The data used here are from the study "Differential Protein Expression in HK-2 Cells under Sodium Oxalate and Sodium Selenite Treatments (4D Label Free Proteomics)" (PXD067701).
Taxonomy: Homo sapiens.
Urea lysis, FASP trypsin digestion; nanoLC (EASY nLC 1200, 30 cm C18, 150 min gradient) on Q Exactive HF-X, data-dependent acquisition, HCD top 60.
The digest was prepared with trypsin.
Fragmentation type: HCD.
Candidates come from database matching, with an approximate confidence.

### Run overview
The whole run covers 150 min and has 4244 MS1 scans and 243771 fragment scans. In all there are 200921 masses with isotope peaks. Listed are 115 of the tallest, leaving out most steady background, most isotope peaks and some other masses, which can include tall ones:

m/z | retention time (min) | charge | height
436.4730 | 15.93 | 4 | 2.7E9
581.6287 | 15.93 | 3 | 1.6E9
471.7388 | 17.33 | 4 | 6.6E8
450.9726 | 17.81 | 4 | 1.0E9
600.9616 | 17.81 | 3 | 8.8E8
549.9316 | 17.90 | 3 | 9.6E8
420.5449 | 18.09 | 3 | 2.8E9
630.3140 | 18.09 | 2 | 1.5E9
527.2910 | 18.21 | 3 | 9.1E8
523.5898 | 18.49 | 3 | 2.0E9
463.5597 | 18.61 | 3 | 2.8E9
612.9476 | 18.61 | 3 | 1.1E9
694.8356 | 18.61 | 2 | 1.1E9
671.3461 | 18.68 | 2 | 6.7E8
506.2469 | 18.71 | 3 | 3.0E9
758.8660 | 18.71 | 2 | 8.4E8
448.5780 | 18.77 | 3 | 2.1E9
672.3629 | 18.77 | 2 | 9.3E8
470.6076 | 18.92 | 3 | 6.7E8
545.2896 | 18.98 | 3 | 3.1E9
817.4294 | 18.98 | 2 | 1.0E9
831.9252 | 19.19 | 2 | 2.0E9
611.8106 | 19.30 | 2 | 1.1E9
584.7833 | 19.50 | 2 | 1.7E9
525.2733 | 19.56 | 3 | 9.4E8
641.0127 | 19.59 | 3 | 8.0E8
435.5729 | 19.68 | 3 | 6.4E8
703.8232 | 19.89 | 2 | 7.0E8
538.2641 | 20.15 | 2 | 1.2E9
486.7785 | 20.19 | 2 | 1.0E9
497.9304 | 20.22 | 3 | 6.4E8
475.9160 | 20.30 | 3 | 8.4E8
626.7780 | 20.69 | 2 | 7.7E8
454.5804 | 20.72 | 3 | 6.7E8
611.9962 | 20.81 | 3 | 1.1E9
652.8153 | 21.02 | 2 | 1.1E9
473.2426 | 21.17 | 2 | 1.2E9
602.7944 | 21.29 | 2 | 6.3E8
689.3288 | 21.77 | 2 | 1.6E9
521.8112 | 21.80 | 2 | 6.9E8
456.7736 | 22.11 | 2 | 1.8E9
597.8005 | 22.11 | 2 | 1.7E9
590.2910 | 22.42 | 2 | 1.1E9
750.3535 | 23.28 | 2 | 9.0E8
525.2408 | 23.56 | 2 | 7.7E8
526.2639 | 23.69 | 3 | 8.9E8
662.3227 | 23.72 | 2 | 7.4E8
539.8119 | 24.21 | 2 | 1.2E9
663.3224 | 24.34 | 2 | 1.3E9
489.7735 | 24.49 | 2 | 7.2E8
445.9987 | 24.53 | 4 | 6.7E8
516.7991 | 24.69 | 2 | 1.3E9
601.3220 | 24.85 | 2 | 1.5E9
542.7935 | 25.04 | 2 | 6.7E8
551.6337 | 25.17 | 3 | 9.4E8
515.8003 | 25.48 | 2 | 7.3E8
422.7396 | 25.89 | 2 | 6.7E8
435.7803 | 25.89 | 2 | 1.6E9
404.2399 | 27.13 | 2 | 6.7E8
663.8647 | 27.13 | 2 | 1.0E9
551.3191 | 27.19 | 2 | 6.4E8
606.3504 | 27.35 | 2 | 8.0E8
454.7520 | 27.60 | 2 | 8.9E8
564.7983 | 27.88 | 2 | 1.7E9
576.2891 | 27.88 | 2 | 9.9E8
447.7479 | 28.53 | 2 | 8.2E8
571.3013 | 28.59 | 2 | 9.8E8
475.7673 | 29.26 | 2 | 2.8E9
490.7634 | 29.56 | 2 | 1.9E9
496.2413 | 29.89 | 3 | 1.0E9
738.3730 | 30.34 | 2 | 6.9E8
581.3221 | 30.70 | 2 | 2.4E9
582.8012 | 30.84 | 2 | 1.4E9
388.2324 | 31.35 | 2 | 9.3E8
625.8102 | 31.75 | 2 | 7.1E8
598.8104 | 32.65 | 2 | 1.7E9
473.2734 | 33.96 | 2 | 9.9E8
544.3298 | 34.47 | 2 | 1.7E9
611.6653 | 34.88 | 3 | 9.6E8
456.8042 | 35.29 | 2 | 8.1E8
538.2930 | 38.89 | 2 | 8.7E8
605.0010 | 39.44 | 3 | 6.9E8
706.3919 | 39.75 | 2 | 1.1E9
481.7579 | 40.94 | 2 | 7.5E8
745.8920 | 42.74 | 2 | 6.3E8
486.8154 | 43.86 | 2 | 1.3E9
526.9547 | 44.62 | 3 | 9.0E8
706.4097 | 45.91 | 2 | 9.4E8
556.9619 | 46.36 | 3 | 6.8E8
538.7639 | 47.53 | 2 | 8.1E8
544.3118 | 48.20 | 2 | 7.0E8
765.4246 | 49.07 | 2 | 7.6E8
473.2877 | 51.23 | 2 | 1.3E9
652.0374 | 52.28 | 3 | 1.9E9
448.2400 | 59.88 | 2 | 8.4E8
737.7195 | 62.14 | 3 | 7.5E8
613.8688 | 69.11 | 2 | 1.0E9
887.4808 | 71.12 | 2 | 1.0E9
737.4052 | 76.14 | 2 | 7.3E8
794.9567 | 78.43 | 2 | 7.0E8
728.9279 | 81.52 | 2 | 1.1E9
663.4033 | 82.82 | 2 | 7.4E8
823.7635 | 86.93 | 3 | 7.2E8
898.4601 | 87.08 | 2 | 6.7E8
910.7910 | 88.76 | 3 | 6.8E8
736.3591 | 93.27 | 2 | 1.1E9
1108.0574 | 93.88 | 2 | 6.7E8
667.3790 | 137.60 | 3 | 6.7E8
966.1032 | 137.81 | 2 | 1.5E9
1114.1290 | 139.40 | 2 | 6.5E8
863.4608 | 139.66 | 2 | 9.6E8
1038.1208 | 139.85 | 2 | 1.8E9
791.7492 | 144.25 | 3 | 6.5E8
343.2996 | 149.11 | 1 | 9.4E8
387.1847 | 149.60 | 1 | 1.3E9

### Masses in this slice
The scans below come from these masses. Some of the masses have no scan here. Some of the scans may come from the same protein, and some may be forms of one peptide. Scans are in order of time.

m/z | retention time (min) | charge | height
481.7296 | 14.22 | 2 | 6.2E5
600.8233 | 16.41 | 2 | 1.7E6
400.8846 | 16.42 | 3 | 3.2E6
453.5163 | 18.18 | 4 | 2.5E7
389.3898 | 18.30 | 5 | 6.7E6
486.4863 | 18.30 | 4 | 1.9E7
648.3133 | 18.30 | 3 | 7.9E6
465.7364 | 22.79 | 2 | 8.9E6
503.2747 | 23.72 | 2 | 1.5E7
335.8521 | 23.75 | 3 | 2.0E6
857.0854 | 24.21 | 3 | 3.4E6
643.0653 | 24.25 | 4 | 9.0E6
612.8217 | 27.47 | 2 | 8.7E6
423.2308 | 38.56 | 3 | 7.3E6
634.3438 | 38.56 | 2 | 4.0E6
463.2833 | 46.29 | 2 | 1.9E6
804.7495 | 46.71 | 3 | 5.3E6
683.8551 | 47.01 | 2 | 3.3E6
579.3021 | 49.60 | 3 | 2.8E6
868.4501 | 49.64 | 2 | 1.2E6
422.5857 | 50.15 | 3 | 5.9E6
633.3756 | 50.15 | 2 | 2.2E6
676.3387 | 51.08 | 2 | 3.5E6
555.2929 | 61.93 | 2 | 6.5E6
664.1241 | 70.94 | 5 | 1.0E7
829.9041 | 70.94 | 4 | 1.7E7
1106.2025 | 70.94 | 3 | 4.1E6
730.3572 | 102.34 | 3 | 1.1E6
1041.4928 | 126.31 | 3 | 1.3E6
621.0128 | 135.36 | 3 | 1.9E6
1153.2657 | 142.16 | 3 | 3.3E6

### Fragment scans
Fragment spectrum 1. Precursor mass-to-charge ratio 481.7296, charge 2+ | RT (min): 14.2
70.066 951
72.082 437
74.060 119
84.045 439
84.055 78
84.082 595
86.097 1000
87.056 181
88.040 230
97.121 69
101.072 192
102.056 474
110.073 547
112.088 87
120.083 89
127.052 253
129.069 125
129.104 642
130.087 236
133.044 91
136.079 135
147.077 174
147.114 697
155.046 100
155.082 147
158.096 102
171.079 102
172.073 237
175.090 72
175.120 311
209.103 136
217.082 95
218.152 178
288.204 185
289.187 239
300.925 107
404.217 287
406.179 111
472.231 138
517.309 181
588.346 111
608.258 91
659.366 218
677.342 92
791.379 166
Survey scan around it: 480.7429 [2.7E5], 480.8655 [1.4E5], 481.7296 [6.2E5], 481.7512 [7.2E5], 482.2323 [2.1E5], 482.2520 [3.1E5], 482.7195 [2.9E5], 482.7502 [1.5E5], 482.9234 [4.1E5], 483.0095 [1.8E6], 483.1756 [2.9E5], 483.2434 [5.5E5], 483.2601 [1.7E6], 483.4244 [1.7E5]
Suggested sequence: GNNC[+57.0215]LDAAK (99%)
Matched peaks:
- y1 +K, 147.114
- y2 +A, 218.152
- y3 +A, 289.187
- y4 +D, 404.217
- y5 +L, 517.309
- y6 +C[+57.0215], 677.342
- y7 +N, 791.379
- b2 +GN, 172.073
- y1-H2O, 129.104
- y1-NH3, 130.087
- b2-NH3, 155.046
- Imm-K-NH3, 84.082
- Imm-L/I, 86.097
- Imm-N, 87.056
- Imm-D, 88.040
- Imm-C(cam), 133.044

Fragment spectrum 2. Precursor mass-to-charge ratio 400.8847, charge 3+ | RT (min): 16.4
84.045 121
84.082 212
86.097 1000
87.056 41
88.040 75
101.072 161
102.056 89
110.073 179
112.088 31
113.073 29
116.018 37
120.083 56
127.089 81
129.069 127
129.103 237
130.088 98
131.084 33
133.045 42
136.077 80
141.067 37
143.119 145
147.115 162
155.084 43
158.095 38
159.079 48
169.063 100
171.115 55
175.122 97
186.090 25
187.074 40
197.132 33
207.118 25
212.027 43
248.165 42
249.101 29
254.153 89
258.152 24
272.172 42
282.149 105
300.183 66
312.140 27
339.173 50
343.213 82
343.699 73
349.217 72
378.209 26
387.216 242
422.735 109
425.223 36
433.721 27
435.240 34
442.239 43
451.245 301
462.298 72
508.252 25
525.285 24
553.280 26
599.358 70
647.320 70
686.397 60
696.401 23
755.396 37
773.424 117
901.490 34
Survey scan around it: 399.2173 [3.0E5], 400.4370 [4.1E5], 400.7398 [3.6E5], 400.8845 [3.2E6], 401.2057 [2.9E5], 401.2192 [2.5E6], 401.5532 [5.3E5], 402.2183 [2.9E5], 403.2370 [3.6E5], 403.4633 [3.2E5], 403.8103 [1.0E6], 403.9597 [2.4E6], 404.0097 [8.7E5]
Suggested sequence: EGLGASSHITTK (99%)
Matched peaks:
- y1 +K, 147.115
- y2 +T, 248.165
- y3 +T, 349.217
- y4 +I, 462.298
- y5 +H, 599.358
- y5²⁺, 300.183
- y6 +S, 686.397
- y6²⁺, 343.699
- y7 +S, 773.424
- y7²⁺, 387.216
- y8²⁺ +A, 422.735
- y9 +G, 901.490
- y9²⁺, 451.245
- b2 +EG, 187.074
- y1-H2O, 129.103
- y1-NH3, 130.088
- y7-H2O²⁺, 378.209
- y9-H2O²⁺, 442.239
- b2-H2O, 169.063
- b3-H2O, 282.149
- b4-H2O, 339.173
- a1, 102.056
- a2, 159.079
- int GA-CO, 101.072
- int GA, 129.069
- int GL-CO, 143.119
- int GL, 171.115
- int SSHI, 425.223
- Imm-E-H2O, 84.045
- Imm-K-NH3, 84.082
- Imm-L/I, 86.097
- Imm-H, 110.073

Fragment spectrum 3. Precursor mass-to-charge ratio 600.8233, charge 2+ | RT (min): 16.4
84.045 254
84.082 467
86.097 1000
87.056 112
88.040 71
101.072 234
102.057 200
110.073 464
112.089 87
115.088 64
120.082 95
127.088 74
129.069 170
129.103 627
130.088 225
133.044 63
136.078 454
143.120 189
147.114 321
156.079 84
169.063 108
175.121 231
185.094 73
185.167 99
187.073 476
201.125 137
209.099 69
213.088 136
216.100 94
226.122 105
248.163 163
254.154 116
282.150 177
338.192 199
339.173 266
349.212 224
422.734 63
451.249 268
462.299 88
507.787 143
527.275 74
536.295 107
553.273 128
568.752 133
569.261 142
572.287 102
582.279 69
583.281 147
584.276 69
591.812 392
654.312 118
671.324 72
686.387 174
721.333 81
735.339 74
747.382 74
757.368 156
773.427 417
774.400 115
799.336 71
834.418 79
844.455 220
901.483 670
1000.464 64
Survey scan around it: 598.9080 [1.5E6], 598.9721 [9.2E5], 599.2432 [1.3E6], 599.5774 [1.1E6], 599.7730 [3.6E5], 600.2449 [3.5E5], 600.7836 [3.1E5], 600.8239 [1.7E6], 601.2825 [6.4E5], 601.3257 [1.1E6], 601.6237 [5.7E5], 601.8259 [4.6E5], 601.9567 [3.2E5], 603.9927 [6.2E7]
Same neutral mass as scan 2, at another charge and at about the same time. Shared peaks include scan 2's y2, y3, y4, y6, y7, y8²⁺, y9 and y9²⁺.
Suggested sequence: EGLGASSHITTK (99%)
Matched peaks:
- y1 +K, 147.114
- y2 +T, 248.163
- y3 +T, 349.212
- y4 +I, 462.299
- y6 +SH, 686.387
- y7 +S, 773.427
- y8 +A, 844.455
- y8²⁺, 422.734
- y9 +G, 901.483
- y9²⁺, 451.249
- y10²⁺ +L, 507.787
- y11²⁺ +G, 536.295
- b2 +EG, 187.073
- y1-H2O, 129.103
- y1-NH3, 130.088
- b2-H2O, 169.063
- b3-H2O, 282.150
- b4-H2O, 339.173
- b7-H2O, 584.276
- b8-H2O, 721.333
- b9-H2O, 834.418
- a1, 102.057
- p-H2O²⁺, 591.812
- int GAS, 216.100
- Imm-E-H2O, 84.045
- Imm-K-NH3, 84.082
- Imm-L/I, 86.097
- Imm-H, 110.073

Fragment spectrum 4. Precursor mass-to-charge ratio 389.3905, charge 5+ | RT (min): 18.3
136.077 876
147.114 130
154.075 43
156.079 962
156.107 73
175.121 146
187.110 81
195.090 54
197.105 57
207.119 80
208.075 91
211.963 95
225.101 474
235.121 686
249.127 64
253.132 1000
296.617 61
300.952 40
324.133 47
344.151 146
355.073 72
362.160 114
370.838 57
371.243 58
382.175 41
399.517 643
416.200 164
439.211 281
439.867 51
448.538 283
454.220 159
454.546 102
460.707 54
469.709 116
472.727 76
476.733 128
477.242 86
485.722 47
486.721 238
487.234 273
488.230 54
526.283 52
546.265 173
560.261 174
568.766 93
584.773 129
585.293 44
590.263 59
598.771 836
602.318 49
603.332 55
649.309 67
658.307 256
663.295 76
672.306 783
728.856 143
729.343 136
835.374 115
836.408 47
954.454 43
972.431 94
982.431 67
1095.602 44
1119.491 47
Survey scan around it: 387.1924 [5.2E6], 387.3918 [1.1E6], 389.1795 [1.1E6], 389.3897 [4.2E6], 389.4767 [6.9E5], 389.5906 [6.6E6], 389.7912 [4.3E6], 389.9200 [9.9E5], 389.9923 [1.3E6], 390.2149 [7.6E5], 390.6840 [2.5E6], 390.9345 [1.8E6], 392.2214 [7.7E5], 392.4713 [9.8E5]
Suggested sequence: SHHGEHERPEFIAYPH (99%)
Matched peaks:
- y1 +H, 156.079
- y2 +P, 253.132
- y3 +Y, 416.200
- y4 +A, 487.234
- b2 +SH, 225.101
- b3 +H, 362.160
- b8²⁺, 485.722
- b10²⁺ +PE, 598.771
- b10³⁺, 399.517
- b11²⁺ +F, 672.306
- b11³⁺, 448.538
- b12²⁺ +I, 728.856
- y2-H2O, 235.121
- b3-H2O, 344.151
- b10-NH3²⁺, 590.263
- b11-H2O²⁺, 663.295
- a2, 197.105
- int HG, 195.090
- int HGE, 324.133
- Imm-Y, 136.077

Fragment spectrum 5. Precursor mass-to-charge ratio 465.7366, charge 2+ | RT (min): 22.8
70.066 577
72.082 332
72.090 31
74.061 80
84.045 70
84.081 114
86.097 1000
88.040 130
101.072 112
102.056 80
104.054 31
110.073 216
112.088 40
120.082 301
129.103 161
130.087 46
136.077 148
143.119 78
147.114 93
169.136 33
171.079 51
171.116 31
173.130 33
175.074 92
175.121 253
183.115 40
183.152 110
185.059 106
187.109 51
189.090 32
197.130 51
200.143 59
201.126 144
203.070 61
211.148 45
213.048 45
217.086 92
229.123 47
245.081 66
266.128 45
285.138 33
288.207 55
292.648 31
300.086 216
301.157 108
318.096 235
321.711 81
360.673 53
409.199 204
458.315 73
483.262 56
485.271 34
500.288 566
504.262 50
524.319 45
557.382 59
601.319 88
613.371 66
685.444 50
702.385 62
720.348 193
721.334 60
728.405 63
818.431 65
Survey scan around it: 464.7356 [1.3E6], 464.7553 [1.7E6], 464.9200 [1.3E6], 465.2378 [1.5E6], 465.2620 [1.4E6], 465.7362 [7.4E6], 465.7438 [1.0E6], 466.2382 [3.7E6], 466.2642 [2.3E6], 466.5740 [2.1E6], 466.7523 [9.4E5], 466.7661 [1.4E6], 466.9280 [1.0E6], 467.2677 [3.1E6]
Suggested sequence: DSDIPLDR (95%)
Matched peaks:
- y1 +R, 175.121
- y4 +PLD, 500.288
- y5 +I, 613.371
- y6 +D, 728.405
- b2 +DS, 203.070
- b3 +D, 318.096
- y4-NH3, 483.262
- b2-H2O, 185.059
- b3-H2O, 300.086
- a1, 88.040
- a2, 175.074
- int IP-CO, 183.152
- int IP, 211.148
- Imm-P, 70.066
- Imm-L/I, 86.097
- Imm-R-NH3, 112.088

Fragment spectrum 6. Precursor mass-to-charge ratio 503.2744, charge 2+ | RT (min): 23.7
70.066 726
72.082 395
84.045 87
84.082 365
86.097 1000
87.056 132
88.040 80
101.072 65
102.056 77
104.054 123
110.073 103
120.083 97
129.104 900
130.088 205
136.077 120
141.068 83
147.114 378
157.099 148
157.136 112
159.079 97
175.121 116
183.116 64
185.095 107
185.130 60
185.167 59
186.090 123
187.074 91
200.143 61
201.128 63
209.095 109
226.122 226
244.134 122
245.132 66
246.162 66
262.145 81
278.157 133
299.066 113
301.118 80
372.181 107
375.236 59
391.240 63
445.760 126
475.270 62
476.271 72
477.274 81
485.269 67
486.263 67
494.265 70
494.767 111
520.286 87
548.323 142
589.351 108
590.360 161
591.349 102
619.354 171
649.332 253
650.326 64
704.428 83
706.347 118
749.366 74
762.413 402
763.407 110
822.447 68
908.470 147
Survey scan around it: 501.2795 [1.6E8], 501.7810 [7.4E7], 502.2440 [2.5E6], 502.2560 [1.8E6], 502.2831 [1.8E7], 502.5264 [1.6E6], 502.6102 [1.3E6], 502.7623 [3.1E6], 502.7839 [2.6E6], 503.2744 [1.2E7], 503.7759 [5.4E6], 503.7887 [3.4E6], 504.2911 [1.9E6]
Suggested sequence: DKLEELMK (99%)
Matched peaks:
- y1 +K, 147.114
- y2 +M, 278.157
- y3 +L, 391.240
- y4 +E, 520.286
- y5 +E, 649.332
- y6 +L, 762.413
- y7²⁺ +K, 445.760
- b2 +DK, 244.134
- b4 +LE, 486.263
- y1-H2O, 129.104
- y1-NH3, 130.088
- b2-H2O, 226.122
- a1, 88.040
- p-H2O²⁺, 494.265
- p-NH3²⁺, 494.767
- int LEE, 372.181
- int LEEL, 485.269
- Imm-E-H2O, 84.045
- Imm-K-NH3, 84.082
- Imm-L/I, 86.097
- Imm-E, 102.056
- Imm-M, 104.054

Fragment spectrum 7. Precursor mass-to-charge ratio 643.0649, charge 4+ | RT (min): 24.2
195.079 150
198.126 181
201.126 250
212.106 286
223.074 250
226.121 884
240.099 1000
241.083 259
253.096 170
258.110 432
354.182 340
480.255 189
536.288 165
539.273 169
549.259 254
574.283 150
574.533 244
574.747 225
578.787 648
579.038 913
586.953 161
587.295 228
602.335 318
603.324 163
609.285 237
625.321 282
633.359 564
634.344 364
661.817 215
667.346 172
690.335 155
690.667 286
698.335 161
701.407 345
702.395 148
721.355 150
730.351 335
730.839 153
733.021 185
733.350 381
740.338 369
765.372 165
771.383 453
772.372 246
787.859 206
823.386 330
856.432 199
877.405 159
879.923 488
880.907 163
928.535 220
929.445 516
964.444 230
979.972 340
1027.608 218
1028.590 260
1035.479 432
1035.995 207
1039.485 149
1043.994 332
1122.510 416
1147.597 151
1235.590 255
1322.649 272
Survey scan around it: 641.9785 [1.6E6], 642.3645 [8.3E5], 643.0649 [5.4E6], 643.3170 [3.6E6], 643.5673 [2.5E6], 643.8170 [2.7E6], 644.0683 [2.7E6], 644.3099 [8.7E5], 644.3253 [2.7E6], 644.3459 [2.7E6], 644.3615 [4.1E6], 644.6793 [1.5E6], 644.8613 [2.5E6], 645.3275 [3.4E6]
Suggested sequence: EQPQQTVIADHSLSASHMETTMK (99%)
Matched peaks:
- y4, 480.255
- y5 +E, 609.285
- y6 +M, 740.338
- y7 +H, 877.405
- y8 +S, 964.444
- y9 +A, 1035.479
- y10 +S, 1122.510
- y11 +L, 1235.590
- y12 +S, 1322.649
- y12²⁺, 661.817
- y13²⁺ +H, 730.351
- y14²⁺ +D, 787.859
- y15²⁺ +A, 823.386
- y15³⁺, 549.259
- y16²⁺ +I, 879.923
- y16³⁺, 586.953
- y17²⁺ +V, 929.445
- y18²⁺ +T, 979.972
- y19²⁺ +Q, 1043.994
- y21³⁺ +PQ, 771.383
- y21⁴⁺, 578.787
- b2 +EQ, 258.110
- y13-H2O²⁺, 721.355
- b2-H2O, 240.099
- b2-NH3, 241.083
- int QPQ, 354.182
- y21⁴⁺ isotope, 579.038

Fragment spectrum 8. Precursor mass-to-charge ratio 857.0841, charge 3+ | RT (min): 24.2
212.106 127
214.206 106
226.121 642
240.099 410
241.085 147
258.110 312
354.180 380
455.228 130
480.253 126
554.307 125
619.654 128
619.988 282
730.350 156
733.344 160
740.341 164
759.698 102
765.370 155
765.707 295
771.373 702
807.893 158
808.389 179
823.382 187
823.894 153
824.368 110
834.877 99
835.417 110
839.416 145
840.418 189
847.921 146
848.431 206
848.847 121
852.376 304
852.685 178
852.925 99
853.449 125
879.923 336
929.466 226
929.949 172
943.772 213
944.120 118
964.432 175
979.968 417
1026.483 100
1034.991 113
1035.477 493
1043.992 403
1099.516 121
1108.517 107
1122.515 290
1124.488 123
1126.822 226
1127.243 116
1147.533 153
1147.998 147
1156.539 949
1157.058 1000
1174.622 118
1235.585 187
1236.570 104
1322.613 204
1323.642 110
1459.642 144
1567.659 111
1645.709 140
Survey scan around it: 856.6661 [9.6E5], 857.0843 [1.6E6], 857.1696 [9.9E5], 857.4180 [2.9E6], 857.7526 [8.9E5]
Same neutral mass as scan 7, at another charge and at about the same time. Shared peaks include that scan's y11, y13²⁺, y15²⁺, y16²⁺, y17²⁺, y18²⁺, y19²⁺ and y21³⁺.
Suggested sequence: EQPQQTVIADHSLSASHMETTMK (99%)
Matched peaks:
- y4, 480.253
- y6 +ME, 740.341
- y8 +SH, 964.432
- y9 +A, 1035.477
- y10 +S, 1122.515
- y11 +L, 1235.585
- y12 +S, 1322.613
- y13 +H, 1459.642
- y13²⁺, 730.350
- y15 +AD, 1645.709
- y15²⁺, 823.382
- y16²⁺ +I, 879.923
- y17²⁺ +V, 929.466
- y18²⁺ +T, 979.968
- y19²⁺ +Q, 1043.992
- y21²⁺ +PQ, 1156.539
- y21³⁺, 771.373
- b2 +EQ, 258.110
- y19-H2O²⁺, 1034.991
- y20-NH3²⁺, 1099.516
- y21-H2O²⁺, 1147.533
- b2-H2O, 240.099
- b2-NH3, 241.085
- int QPQ, 354.180
- int PQQT, 455.228

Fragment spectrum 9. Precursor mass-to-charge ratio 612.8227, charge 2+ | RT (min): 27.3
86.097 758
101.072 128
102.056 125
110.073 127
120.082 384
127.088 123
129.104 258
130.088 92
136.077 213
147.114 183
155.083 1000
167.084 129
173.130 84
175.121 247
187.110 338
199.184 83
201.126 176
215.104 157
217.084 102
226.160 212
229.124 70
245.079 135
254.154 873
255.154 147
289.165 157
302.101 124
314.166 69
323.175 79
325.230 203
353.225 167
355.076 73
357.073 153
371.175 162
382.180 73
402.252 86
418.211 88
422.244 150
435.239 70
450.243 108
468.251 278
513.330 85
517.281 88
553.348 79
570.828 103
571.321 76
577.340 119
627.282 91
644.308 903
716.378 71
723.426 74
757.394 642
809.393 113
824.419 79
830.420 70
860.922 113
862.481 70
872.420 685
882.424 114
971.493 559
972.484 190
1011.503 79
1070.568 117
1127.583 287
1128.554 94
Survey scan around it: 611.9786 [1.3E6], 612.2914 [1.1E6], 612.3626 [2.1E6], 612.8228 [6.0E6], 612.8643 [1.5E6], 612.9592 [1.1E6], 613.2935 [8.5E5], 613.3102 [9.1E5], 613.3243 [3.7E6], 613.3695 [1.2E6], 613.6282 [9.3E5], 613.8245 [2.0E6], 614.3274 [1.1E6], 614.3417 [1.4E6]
Suggested sequence: PGVVDLPEENR (99%)
Matched peaks:
- y1 +R, 175.121
- y2 +N, 289.165
- y3 +E, 418.211
- y5 +PE, 644.308
- y6 +L, 757.394
- y7 +D, 872.420
- y8 +V, 971.493
- y9 +V, 1070.568
- y10 +G, 1127.583
- b2 +PG, 155.083
- b3 +V, 254.154
- b4 +V, 353.225
- b5 +D, 468.251
- y5-NH3, 627.282
- b5-H2O, 450.243
- a2, 127.088
- a3, 226.160
- a4, 325.230
- int VD-CO, 187.110
- int VD, 215.104
- Imm-L/I, 86.097
- Imm-E, 102.056

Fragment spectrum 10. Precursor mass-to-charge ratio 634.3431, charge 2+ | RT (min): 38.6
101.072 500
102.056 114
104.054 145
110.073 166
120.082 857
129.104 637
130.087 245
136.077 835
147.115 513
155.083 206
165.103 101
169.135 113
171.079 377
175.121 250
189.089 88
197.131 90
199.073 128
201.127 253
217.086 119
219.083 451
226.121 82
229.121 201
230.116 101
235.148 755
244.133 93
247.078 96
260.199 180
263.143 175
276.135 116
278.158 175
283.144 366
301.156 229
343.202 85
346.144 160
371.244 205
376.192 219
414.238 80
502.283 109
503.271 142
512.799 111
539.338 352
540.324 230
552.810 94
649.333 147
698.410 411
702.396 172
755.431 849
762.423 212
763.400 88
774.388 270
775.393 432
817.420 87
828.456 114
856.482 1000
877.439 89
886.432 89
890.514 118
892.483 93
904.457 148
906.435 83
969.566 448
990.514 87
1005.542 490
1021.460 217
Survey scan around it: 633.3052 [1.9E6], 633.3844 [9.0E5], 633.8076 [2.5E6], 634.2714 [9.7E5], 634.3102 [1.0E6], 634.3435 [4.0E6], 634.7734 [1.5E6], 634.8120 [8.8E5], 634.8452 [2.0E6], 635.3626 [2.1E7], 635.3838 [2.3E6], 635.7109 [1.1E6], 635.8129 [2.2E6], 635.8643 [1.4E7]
Against scan 6, this peptide measures about 262.14 Da heavier. Recurring here: that scan's y1, y2, y5 and y6.
Suggested sequence: YVDKLEELMK (99%)
Matched peaks:
- y1 +K, 147.115
- y2 +M, 278.158
- y5 +EEL, 649.333
- y6 +L, 762.423
- y7 +K, 890.514
- y8 +D, 1005.542
- y8²⁺, 503.271
- y9²⁺ +V, 552.810
- b2 +YV, 263.143
- b7, 877.439
- b8 +L, 990.514
- y1-H2O, 129.104
- y1-NH3, 130.087
- y4-H2O, 502.283
- a2, 235.148
- int VDK, 343.202
- Imm-E, 102.056
- Imm-M, 104.054
- Imm-Y, 136.077

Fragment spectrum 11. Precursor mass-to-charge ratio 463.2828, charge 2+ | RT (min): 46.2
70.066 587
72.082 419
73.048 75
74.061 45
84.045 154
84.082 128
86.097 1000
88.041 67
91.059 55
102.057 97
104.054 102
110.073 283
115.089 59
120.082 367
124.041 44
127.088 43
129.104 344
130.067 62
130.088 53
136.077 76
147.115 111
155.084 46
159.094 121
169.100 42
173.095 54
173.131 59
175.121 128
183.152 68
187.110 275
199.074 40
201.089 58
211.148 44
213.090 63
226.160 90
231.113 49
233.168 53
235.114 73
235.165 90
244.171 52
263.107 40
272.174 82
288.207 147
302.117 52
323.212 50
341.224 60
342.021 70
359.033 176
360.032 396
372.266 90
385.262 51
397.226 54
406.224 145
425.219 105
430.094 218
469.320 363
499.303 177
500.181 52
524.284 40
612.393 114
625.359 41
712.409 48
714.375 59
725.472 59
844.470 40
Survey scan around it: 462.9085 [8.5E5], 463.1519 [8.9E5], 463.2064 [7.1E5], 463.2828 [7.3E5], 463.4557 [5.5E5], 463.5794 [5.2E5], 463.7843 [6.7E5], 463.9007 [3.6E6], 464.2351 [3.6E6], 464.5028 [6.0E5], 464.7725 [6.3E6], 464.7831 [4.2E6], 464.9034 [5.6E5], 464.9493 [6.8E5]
Suggested sequence: EALLNLPR (90%)
Matched peaks:
- y1 +R, 175.121
- y2 +P, 272.174
- y3 +L, 385.262
- y4 +N, 499.303
- y5 +L, 612.393
- y6 +L, 725.472
- b2 +EA, 201.089
- b5-NH3, 524.284
- a1, 102.057
- a2, 173.095
- int LLN, 341.224
- Imm-P, 70.066
- Imm-E-H2O, 84.045
- Imm-L/I, 86.097

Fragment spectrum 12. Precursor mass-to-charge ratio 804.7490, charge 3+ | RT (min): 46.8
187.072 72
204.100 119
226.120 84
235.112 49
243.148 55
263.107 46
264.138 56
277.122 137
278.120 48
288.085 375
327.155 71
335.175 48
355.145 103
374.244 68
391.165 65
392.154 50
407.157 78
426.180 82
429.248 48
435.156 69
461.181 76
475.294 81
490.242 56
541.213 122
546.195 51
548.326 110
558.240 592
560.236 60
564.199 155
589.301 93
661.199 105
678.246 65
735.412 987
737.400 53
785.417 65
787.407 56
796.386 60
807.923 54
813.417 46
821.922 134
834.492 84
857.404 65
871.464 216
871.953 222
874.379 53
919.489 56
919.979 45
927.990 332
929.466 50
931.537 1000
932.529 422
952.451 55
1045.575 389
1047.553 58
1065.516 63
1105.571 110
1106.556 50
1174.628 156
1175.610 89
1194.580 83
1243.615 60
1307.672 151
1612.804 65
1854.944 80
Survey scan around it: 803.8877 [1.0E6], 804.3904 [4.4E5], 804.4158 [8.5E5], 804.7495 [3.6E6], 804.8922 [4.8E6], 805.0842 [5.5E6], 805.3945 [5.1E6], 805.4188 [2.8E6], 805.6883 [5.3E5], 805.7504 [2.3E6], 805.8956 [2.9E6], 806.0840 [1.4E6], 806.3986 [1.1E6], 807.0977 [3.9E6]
Suggested sequence: NKPLGPAGSENEIPTHVLPPC[+57.0215]AN (90%)
Matched peaks:
- y2 +AN, 204.100
- y4 +PC[+57.0215], 461.181
- y5 +P, 558.240
- y10, 1105.571
- b2 +NK, 243.148
- b8, 735.412
- b11 +SEN, 1065.516
- b12 +E, 1194.580
- b13 +I, 1307.672
- b16²⁺ +PTH, 821.922
- b17²⁺ +V, 871.464
- b18 +L, 1854.944
- b18²⁺, 927.990
- y2-NH3, 187.072
- y5-NH3, 541.213
- b2-NH3, 226.120
- b16-NH3²⁺, 813.417
- b18-NH3²⁺, 919.489
- int PPC[+57.0215], 355.145
- int PTHVL, 548.326

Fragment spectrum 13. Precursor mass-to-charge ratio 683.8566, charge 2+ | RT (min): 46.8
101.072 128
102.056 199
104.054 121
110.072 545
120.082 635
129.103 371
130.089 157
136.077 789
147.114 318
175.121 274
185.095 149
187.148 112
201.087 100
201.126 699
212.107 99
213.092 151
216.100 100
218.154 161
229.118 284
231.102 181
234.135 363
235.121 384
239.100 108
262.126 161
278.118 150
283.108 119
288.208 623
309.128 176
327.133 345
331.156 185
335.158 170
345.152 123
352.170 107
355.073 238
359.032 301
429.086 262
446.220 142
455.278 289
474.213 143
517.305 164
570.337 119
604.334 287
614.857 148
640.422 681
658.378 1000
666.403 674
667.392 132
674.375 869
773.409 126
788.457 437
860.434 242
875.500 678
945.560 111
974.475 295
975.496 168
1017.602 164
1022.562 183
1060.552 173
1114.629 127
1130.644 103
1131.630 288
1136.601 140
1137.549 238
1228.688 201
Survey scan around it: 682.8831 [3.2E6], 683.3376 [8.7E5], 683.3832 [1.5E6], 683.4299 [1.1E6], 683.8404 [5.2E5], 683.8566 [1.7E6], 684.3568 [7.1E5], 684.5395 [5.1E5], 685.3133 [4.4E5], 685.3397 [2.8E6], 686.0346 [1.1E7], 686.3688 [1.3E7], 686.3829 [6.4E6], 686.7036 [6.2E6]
Suggested sequence: ETNFSLASGLEAK (99%)
Matched peaks:
- y1 +K, 147.114
- y2 +A, 218.154
- y5 +GLE, 517.305
- y6 +S, 604.334
- y8 +LA, 788.457
- y9 +S, 875.500
- y10 +F, 1022.562
- y11 +N, 1136.601
- b2 +ET, 231.102
- y1-H2O, 129.103
- y1-NH3, 130.089
- y2-NH3, 201.126
- b2-H2O, 213.092
- b3-H2O, 327.133
- a1, 102.056
- int ASG, 216.100
- Imm-F, 120.082

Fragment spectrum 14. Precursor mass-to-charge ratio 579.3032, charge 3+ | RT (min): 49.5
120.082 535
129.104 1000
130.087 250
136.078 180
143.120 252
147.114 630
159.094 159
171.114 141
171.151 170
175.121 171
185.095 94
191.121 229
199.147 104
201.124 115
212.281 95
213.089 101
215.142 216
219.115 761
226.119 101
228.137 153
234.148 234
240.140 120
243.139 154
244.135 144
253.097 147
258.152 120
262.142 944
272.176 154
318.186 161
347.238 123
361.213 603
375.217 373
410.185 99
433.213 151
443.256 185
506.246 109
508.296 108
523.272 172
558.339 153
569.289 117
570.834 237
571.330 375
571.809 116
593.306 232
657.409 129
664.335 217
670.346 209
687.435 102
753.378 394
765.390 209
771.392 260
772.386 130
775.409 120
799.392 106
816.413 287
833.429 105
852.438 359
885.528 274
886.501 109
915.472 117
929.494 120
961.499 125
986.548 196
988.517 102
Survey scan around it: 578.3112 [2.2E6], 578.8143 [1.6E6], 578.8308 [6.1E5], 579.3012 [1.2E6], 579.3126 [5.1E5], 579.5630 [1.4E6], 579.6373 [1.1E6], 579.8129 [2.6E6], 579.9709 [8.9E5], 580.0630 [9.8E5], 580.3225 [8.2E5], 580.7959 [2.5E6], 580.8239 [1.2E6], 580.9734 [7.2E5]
Suggested sequence: NTHGIFTISTASMVEK (99%)
Matched peaks:
- y1 +K, 147.114
- y5, 593.306
- y6 +A, 664.335
- y7 +T, 765.390
- y8 +S, 852.438
- b4, 410.185
- b5 +I, 523.272
- b5²⁺, 262.142
- b6 +F, 670.346
- b7 +T, 771.392
- y1-H2O, 129.104
- y1-NH3, 130.087
- y2-H2O, 258.152
- b5-NH3, 506.246
- b7-H2O, 753.378
- int GIF, 318.186
- Imm-F, 120.082

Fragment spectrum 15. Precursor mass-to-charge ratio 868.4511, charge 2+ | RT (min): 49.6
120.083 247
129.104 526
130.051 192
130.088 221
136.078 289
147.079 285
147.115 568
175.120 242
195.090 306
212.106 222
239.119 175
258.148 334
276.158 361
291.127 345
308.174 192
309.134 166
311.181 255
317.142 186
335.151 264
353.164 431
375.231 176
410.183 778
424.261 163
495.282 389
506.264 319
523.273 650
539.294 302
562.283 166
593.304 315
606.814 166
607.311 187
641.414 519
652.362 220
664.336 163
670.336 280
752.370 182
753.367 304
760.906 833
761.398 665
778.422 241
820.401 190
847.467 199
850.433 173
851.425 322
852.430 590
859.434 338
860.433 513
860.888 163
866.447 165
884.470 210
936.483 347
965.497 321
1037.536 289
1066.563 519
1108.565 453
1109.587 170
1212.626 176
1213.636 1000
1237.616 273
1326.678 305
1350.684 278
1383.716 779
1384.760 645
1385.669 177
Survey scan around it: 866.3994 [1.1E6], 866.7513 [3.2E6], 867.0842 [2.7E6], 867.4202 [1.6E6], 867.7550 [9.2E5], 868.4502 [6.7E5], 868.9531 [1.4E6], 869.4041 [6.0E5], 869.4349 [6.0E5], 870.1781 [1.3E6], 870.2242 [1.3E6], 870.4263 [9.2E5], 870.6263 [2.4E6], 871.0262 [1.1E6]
The same neutral mass as scan 14, in a different charge state and at about the same time. Shared peaks include scan 14's b4, b5, b6, y1, y5, y6 and y8.
Suggested sequence: NTHGIFTISTASMVEK (99%)
Matched peaks:
- y1 +K, 147.115
- y2 +E, 276.158
- y3 +V, 375.231
- y4 +M, 506.264
- y5 +S, 593.304
- y6 +A, 664.336
- y8 +ST, 852.430
- y9 +I, 965.497
- y10 +T, 1066.563
- y11 +F, 1213.636
- y11²⁺, 607.311
- y12 +I, 1326.678
- y13 +G, 1383.716
- y14²⁺ +H, 760.906
- b3 +NTH, 353.164
- b4 +G, 410.183
- b5 +I, 523.273
- b6 +F, 670.336
- b8 +TI, 884.470
- y1-H2O, 129.104
- y1-NH3, 130.088
- y2-H2O, 258.148
- y14-NH3²⁺, 752.370
- b3-H2O, 335.151
- b7-H2O, 753.367
- b8-H2O, 866.447
- b12-H2O, 1212.626
- b12-H2O²⁺, 606.814
- p-H2O²⁺, 859.434
- int HG, 195.090
- int HGI, 308.174
- Imm-F, 120.083

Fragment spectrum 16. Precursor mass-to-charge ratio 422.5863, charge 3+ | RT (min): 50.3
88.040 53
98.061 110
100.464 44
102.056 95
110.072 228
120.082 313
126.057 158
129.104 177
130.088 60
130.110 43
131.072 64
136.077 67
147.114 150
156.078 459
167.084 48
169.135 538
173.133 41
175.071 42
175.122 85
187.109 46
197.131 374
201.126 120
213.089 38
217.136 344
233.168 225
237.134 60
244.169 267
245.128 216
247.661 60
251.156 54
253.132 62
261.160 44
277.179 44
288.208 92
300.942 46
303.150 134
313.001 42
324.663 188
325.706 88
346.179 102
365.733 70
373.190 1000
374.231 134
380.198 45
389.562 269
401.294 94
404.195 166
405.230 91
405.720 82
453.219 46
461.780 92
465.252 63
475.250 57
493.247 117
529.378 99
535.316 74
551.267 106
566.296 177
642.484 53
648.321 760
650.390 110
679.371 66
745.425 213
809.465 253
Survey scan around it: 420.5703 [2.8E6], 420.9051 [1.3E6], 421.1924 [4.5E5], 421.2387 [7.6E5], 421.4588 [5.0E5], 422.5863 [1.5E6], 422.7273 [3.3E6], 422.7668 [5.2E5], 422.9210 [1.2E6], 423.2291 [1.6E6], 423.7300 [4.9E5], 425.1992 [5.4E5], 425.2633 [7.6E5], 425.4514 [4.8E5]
Suggested sequence: VPFISVEHIPK (99%)
Matched peaks:
- y1 +K, 147.114
- y2 +P, 244.169
- y4²⁺ +HI, 247.661
- y7 +SVE, 809.465
- y7²⁺, 405.230
- y8²⁺ +I, 461.780
- y9²⁺ +F, 535.316
- y10³⁺ +P, 389.562
- b2 +VP, 197.131
- y1-H2O, 129.104
- y1-NH3, 130.088
- a2, 169.135
- int EHI, 380.198
- Imm-E, 102.056
- Imm-H, 110.072
- Imm-F, 120.082

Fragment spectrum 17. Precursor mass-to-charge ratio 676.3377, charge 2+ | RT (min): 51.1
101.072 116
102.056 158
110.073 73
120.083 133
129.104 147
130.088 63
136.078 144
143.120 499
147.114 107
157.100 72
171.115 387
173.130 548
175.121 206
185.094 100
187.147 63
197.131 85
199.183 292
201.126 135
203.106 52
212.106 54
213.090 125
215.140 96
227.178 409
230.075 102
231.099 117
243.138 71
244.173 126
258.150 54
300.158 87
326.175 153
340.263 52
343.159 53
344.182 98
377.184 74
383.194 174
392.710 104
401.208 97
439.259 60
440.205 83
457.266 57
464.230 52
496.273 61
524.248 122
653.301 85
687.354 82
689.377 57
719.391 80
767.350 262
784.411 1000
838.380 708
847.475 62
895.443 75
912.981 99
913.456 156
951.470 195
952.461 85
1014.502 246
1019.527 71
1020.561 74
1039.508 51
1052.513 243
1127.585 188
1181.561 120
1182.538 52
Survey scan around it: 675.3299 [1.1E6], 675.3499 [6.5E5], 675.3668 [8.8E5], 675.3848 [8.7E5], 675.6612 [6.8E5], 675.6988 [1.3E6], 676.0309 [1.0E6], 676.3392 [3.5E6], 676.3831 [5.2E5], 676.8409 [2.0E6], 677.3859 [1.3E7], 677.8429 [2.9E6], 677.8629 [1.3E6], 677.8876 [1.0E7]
Suggested sequence: GIETIANEFSDR (99%)
Matched peaks:
- y1 +R, 175.121
- y3 +SD, 377.184
- y4 +F, 524.248
- y5 +E, 653.301
- y6 +N, 767.350
- y7 +A, 838.380
- y8 +I, 951.470
- y9 +T, 1052.513
- y10 +E, 1181.561
- b2 +GI, 171.115
- b3 +E, 300.158
- b4 +T, 401.208
- b4-H2O, 383.194
- a2, 143.120
- Imm-E, 102.056
- Imm-F, 120.083

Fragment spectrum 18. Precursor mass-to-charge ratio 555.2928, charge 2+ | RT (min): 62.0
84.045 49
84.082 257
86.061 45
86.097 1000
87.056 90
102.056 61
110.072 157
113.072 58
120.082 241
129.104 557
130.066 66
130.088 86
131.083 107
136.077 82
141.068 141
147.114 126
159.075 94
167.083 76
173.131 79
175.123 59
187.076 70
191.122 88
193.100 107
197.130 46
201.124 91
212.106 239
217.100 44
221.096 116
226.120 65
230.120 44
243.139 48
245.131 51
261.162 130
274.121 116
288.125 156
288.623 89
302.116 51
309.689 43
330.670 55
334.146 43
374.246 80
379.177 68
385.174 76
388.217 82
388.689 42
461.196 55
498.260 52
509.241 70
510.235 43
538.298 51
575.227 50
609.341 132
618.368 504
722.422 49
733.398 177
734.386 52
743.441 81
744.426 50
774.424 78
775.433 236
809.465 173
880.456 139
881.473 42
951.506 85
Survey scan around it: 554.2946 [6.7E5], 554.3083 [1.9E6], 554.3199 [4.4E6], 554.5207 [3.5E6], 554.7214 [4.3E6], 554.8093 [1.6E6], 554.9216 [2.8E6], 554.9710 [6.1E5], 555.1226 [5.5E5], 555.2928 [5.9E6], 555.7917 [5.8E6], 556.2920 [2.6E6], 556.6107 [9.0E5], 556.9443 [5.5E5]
Suggested sequence: GTAFDPFLGGK (99%)
Matched peaks:
- y1 +K, 147.114
- y4 +LGG, 374.246
- y5²⁺ +F, 261.162
- y6 +P, 618.368
- y6²⁺, 309.689
- y7 +D, 733.398
- y9 +AF, 951.506
- b2 +GT, 159.075
- b3 +A, 230.120
- y1-H2O, 129.104
- y1-NH3, 130.088
- b2-H2O, 141.068
- b3-H2O, 212.106
- a2, 131.083
- int PF, 245.131
- int AFD, 334.146
- Imm-K-NH3, 84.082
- Imm-L/I, 86.097
- Imm-F, 120.082

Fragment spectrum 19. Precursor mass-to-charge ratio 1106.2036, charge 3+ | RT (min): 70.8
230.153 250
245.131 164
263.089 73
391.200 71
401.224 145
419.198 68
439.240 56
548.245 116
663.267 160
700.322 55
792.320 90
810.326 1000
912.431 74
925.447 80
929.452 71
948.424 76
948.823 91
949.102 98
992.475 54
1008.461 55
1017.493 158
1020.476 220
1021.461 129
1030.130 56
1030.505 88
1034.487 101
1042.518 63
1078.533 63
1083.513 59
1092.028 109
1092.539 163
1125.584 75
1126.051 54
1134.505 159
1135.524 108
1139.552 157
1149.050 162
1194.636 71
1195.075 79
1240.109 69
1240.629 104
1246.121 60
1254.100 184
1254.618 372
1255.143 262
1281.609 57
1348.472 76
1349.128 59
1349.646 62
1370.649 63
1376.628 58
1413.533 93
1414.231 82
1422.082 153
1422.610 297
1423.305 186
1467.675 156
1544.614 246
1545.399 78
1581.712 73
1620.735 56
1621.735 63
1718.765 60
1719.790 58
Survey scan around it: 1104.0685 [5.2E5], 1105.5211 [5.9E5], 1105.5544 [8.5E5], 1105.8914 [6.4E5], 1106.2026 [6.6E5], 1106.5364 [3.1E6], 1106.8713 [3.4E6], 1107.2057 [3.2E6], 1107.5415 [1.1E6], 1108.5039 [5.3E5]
Suggested sequence: TKPFPWGDGNHTLFHNPHVNPLPTGYEDE (90%)
Matched peaks:
- y2 +DE, 263.089
- y7, 810.326
- y10 +NPL, 1134.505
- y12 +HV, 1370.649
- y13 +P, 1467.675
- y14 +N, 1581.712
- y15 +H, 1718.765
- b2 +TK, 230.153
- b8, 929.452
- b16²⁺, 925.447
- b18²⁺ +PH, 1042.518
- b19²⁺ +V, 1092.028
- b20²⁺ +N, 1149.050
- b22²⁺ +PL, 1254.100
- y7-H2O, 792.320
- b8-NH3, 912.431
- b19-NH3²⁺, 1083.513
- int PTGYED, 663.267
- b19²⁺ isotope, 1092.539

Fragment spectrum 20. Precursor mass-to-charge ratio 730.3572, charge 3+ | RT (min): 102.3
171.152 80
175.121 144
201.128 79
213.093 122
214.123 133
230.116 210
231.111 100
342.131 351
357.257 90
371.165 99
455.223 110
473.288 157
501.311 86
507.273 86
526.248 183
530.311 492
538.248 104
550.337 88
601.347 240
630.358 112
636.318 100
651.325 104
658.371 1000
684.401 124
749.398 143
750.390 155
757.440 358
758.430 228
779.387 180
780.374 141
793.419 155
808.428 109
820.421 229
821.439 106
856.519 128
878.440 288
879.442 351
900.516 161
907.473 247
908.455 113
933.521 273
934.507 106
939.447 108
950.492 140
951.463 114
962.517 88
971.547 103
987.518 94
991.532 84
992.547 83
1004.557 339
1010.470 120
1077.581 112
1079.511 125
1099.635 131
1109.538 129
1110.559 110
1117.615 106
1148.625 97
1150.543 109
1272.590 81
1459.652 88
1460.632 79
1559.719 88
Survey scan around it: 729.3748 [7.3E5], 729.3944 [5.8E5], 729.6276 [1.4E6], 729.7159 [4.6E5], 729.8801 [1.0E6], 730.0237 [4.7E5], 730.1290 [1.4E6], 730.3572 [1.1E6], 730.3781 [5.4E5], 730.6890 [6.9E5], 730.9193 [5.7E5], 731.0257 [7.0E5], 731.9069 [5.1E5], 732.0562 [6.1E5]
Suggested sequence: unknown

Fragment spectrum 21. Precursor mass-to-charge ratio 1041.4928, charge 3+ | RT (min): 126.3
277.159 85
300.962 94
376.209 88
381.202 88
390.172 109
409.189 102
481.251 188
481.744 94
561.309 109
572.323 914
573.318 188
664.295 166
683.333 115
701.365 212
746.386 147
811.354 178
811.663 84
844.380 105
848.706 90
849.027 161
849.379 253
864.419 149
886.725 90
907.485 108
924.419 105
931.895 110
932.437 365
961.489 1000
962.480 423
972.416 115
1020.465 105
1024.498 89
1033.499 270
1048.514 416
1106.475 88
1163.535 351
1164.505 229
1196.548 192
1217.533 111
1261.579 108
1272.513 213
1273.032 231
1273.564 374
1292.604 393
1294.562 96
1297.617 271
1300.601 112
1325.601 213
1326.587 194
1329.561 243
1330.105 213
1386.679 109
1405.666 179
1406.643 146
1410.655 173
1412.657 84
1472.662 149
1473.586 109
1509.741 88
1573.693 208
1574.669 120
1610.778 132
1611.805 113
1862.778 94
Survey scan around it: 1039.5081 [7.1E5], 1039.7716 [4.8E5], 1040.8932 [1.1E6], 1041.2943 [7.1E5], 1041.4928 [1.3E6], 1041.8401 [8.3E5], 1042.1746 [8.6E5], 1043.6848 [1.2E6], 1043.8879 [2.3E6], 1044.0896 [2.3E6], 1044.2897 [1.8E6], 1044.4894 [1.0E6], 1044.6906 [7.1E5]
Suggested sequence: IYWSM[+15.9949]YQSLQGN[+0.9840]DLLEDSPYEPVNSR via the M+1 peak (55%); or IYWSM[+15.9949]YQSLQ[+0.9840]GNDLLEDSPYEPVNSR via the M+1 peak (15%); or IYWSM[+15.9949]YQ[+0.9840]SLQGNDLLEDSPYEPVNSR via the M+1 peak (15%)
Matched peaks, taking the likeliest candidate:
- y5, 572.323
- y6 +E, 701.365
- y7 +Y, 864.419
- y8 +P, 961.489
- y8²⁺, 481.251
- y9 +S, 1048.514
- y10 +D, 1163.535
- y11 +E, 1292.604
- y12 +L, 1405.666
- y23²⁺, 1330.105
- b2 +IY, 277.159
- int PYE, 390.172

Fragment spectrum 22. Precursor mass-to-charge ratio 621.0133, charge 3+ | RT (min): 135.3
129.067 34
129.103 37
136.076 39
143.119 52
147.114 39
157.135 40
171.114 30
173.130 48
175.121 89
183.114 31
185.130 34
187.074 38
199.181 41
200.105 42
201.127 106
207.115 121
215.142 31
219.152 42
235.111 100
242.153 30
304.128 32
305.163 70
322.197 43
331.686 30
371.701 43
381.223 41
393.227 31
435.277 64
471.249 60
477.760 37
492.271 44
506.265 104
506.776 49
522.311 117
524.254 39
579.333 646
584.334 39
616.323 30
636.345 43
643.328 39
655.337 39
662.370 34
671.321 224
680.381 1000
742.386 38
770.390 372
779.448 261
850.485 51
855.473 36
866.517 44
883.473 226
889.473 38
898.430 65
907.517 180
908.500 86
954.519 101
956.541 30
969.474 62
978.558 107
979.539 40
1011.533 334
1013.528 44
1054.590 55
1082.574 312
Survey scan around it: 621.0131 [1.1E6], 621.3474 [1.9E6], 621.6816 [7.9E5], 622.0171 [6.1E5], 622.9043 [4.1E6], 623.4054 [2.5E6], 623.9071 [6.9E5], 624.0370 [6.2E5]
Suggested sequence: DALSHFVIAGAVTGSLFR (99%)
Matched peaks:
- y1 +R, 175.121
- y2 +F, 322.197
- y3 +L, 435.277
- y4 +S, 522.311
- y5 +G, 579.333
- y6 +T, 680.381
- y7 +V, 779.448
- y8 +A, 850.485
- y9 +G, 907.517
- y10 +A, 978.558
- b2 +DA, 187.074
- b5 +LSH, 524.254
- b6 +F, 671.321
- b7 +V, 770.390
- b8 +I, 883.473
- b9 +A, 954.519
- b9²⁺, 477.760
- b10 +G, 1011.533
- b10²⁺, 506.265
- b11 +A, 1082.574
- y2-NH3, 305.163
- y6-H2O, 662.370
- y6-H2O²⁺, 331.686
- y7-H2O²⁺, 381.223
- a6, 643.328
- int AG, 129.067
- int AV-CO, 143.119
- int AL-CO, 157.135
- int AV, 171.114
- int LS-CO, 173.130
- int LS-H2O, 183.114
- int AL, 185.130
- int AGA, 200.105
- int LS, 201.127
- int IAG, 242.153

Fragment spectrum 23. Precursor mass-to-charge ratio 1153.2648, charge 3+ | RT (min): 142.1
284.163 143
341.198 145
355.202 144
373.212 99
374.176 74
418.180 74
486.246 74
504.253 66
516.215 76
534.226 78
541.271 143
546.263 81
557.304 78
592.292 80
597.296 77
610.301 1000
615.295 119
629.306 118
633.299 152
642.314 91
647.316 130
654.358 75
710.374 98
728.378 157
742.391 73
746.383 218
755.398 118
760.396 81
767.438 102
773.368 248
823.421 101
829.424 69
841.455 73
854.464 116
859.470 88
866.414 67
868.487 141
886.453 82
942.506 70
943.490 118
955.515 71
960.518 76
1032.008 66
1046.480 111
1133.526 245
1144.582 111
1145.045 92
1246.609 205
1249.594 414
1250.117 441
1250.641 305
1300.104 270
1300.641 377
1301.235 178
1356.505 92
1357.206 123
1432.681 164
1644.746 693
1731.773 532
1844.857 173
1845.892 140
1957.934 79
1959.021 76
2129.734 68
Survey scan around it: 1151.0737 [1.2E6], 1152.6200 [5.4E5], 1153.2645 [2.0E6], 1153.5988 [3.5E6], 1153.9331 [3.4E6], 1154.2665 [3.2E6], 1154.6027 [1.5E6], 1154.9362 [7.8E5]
Suggested sequence: VTTAMELITPISAGDLLSPDSVLSC[+57.0215]LYPGDHGK (99%)
Matched peaks:
- y3 +HGK, 341.198
- y6 +PGD, 610.301
- y7 +Y, 773.368
- y8 +L, 886.453
- y9 +C[+57.0215], 1046.480
- y10 +S, 1133.526
- y11 +L, 1246.609
- y16²⁺, 866.414
- b4, 373.212
- b5 +M, 504.253
- b6 +E, 633.299
- b7 +L, 746.383
- b8 +I, 859.470
- b9 +T, 960.518
- y6-H2O, 592.292
- y11-NH3²⁺, 615.295
- b3-H2O, 284.163
- b4-H2O, 355.202
- b5-H2O, 486.246
- b7-H2O, 728.378
- b8-H2O, 841.455
- b9-H2O, 942.506
- int MEL, 374.176
- int PISAGD, 541.271

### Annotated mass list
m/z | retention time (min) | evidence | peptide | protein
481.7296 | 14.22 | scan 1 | GNNC[+57.0215]LDAAK | GFRA1
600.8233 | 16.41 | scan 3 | EGLGASSHITTK | GFRA1
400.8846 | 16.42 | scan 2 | EGLGASSHITTK | GFRA1
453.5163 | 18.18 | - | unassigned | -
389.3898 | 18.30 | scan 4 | SHHGEHERPEFIAYPH | COX6A1
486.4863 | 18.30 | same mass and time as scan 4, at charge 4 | SHHGEHERPEFIAYPH | COX6A1
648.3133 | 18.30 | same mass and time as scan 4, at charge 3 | SHHGEHERPEFIAYPH | COX6A1
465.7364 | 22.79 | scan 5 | DSDIPLDR | MRPL58
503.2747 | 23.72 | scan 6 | DKLEELMK | HSPH1
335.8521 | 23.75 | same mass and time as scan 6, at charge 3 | DKLEELMK | HSPH1
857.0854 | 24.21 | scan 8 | EQPQQTVIADHSLSASHMETTMK | THOC5
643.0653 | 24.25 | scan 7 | EQPQQTVIADHSLSASHMETTMK | THOC5
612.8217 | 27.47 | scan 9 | PGVVDLPEENR | RAD21
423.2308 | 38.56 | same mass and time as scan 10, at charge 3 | YVDKLEELMK | HSPH1
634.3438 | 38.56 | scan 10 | YVDKLEELMK | HSPH1
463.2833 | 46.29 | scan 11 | EALLNLPR | TIMMDC1
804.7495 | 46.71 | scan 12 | NKPLGPAGSENEIPTHVLPPC[+57.0215]AN | GFRA1
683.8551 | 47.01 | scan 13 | ETNFSLASGLEAK | GFRA1
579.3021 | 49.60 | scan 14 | NTHGIFTISTASMVEK | HSPH1
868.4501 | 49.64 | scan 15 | NTHGIFTISTASMVEK | HSPH1
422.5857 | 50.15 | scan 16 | VPFISVEHIPK | a variant or close relative of GFRA1
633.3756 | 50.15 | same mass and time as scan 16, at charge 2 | VPFISVEHIPK | a variant or close relative of GFRA1
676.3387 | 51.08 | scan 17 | GIETIANEFSDR | HSPH1
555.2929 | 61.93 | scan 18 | GTAFDPFLGGK | HSPH1
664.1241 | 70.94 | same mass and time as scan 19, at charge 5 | TKPFPWGDGNHTLFHNPHVNPLPTGYEDE | COX6A1
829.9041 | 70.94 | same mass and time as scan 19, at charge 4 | TKPFPWGDGNHTLFHNPHVNPLPTGYEDE | COX6A1
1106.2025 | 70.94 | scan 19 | TKPFPWGDGNHTLFHNPHVNPLPTGYEDE | COX6A1
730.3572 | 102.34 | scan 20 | unassigned | -
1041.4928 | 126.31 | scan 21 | IYWSM[+15.9949]YQSLQGN[+0.9840]DLLEDSPYEPVNSR via the M+1 peak (uncertain) | GFRA1
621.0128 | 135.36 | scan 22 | DALSHFVIAGAVTGSLFR | TIMMDC1
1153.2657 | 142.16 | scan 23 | VTTAMELITPISAGDLLSPDSVLSC[+57.0215]LYPGDHGK | THOC5

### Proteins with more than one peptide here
- Scans 1, 2, 3, 12, 13, 16 and 21: 6 peptides of GDNF family receptor alpha-1 (GFRA1, P56159) or of its close relatives.
- Scans 4 and 19: 2 peptides of Cytochrome c oxidase subunit 6A1, mitochondrial (COX6A1, P12074). These scans cover residues 61-76 and 81-109 of its 109 residues.
- Scans 6, 10, 14, 15, 17 and 18: 5 peptides of Heat shock protein 105 kDa (HSPH1, Q92598). These scans cover residues 22-33, 224-234, 485-500 and 688-697 of its 858 residues.
- Scans 7, 8 and 23: 2 peptides of THO complex subunit 5 (THOC5, Q13769). These scans cover residues 379-411 and 455-477 of its 683 residues.
- Scans 11 and 22: 2 peptides of Complex I assembly factor TIMMDC1, mitochondrial (TIMMDC1, Q9NPL8). These scans cover residues 163-180 and 267-274 of its 285 residues.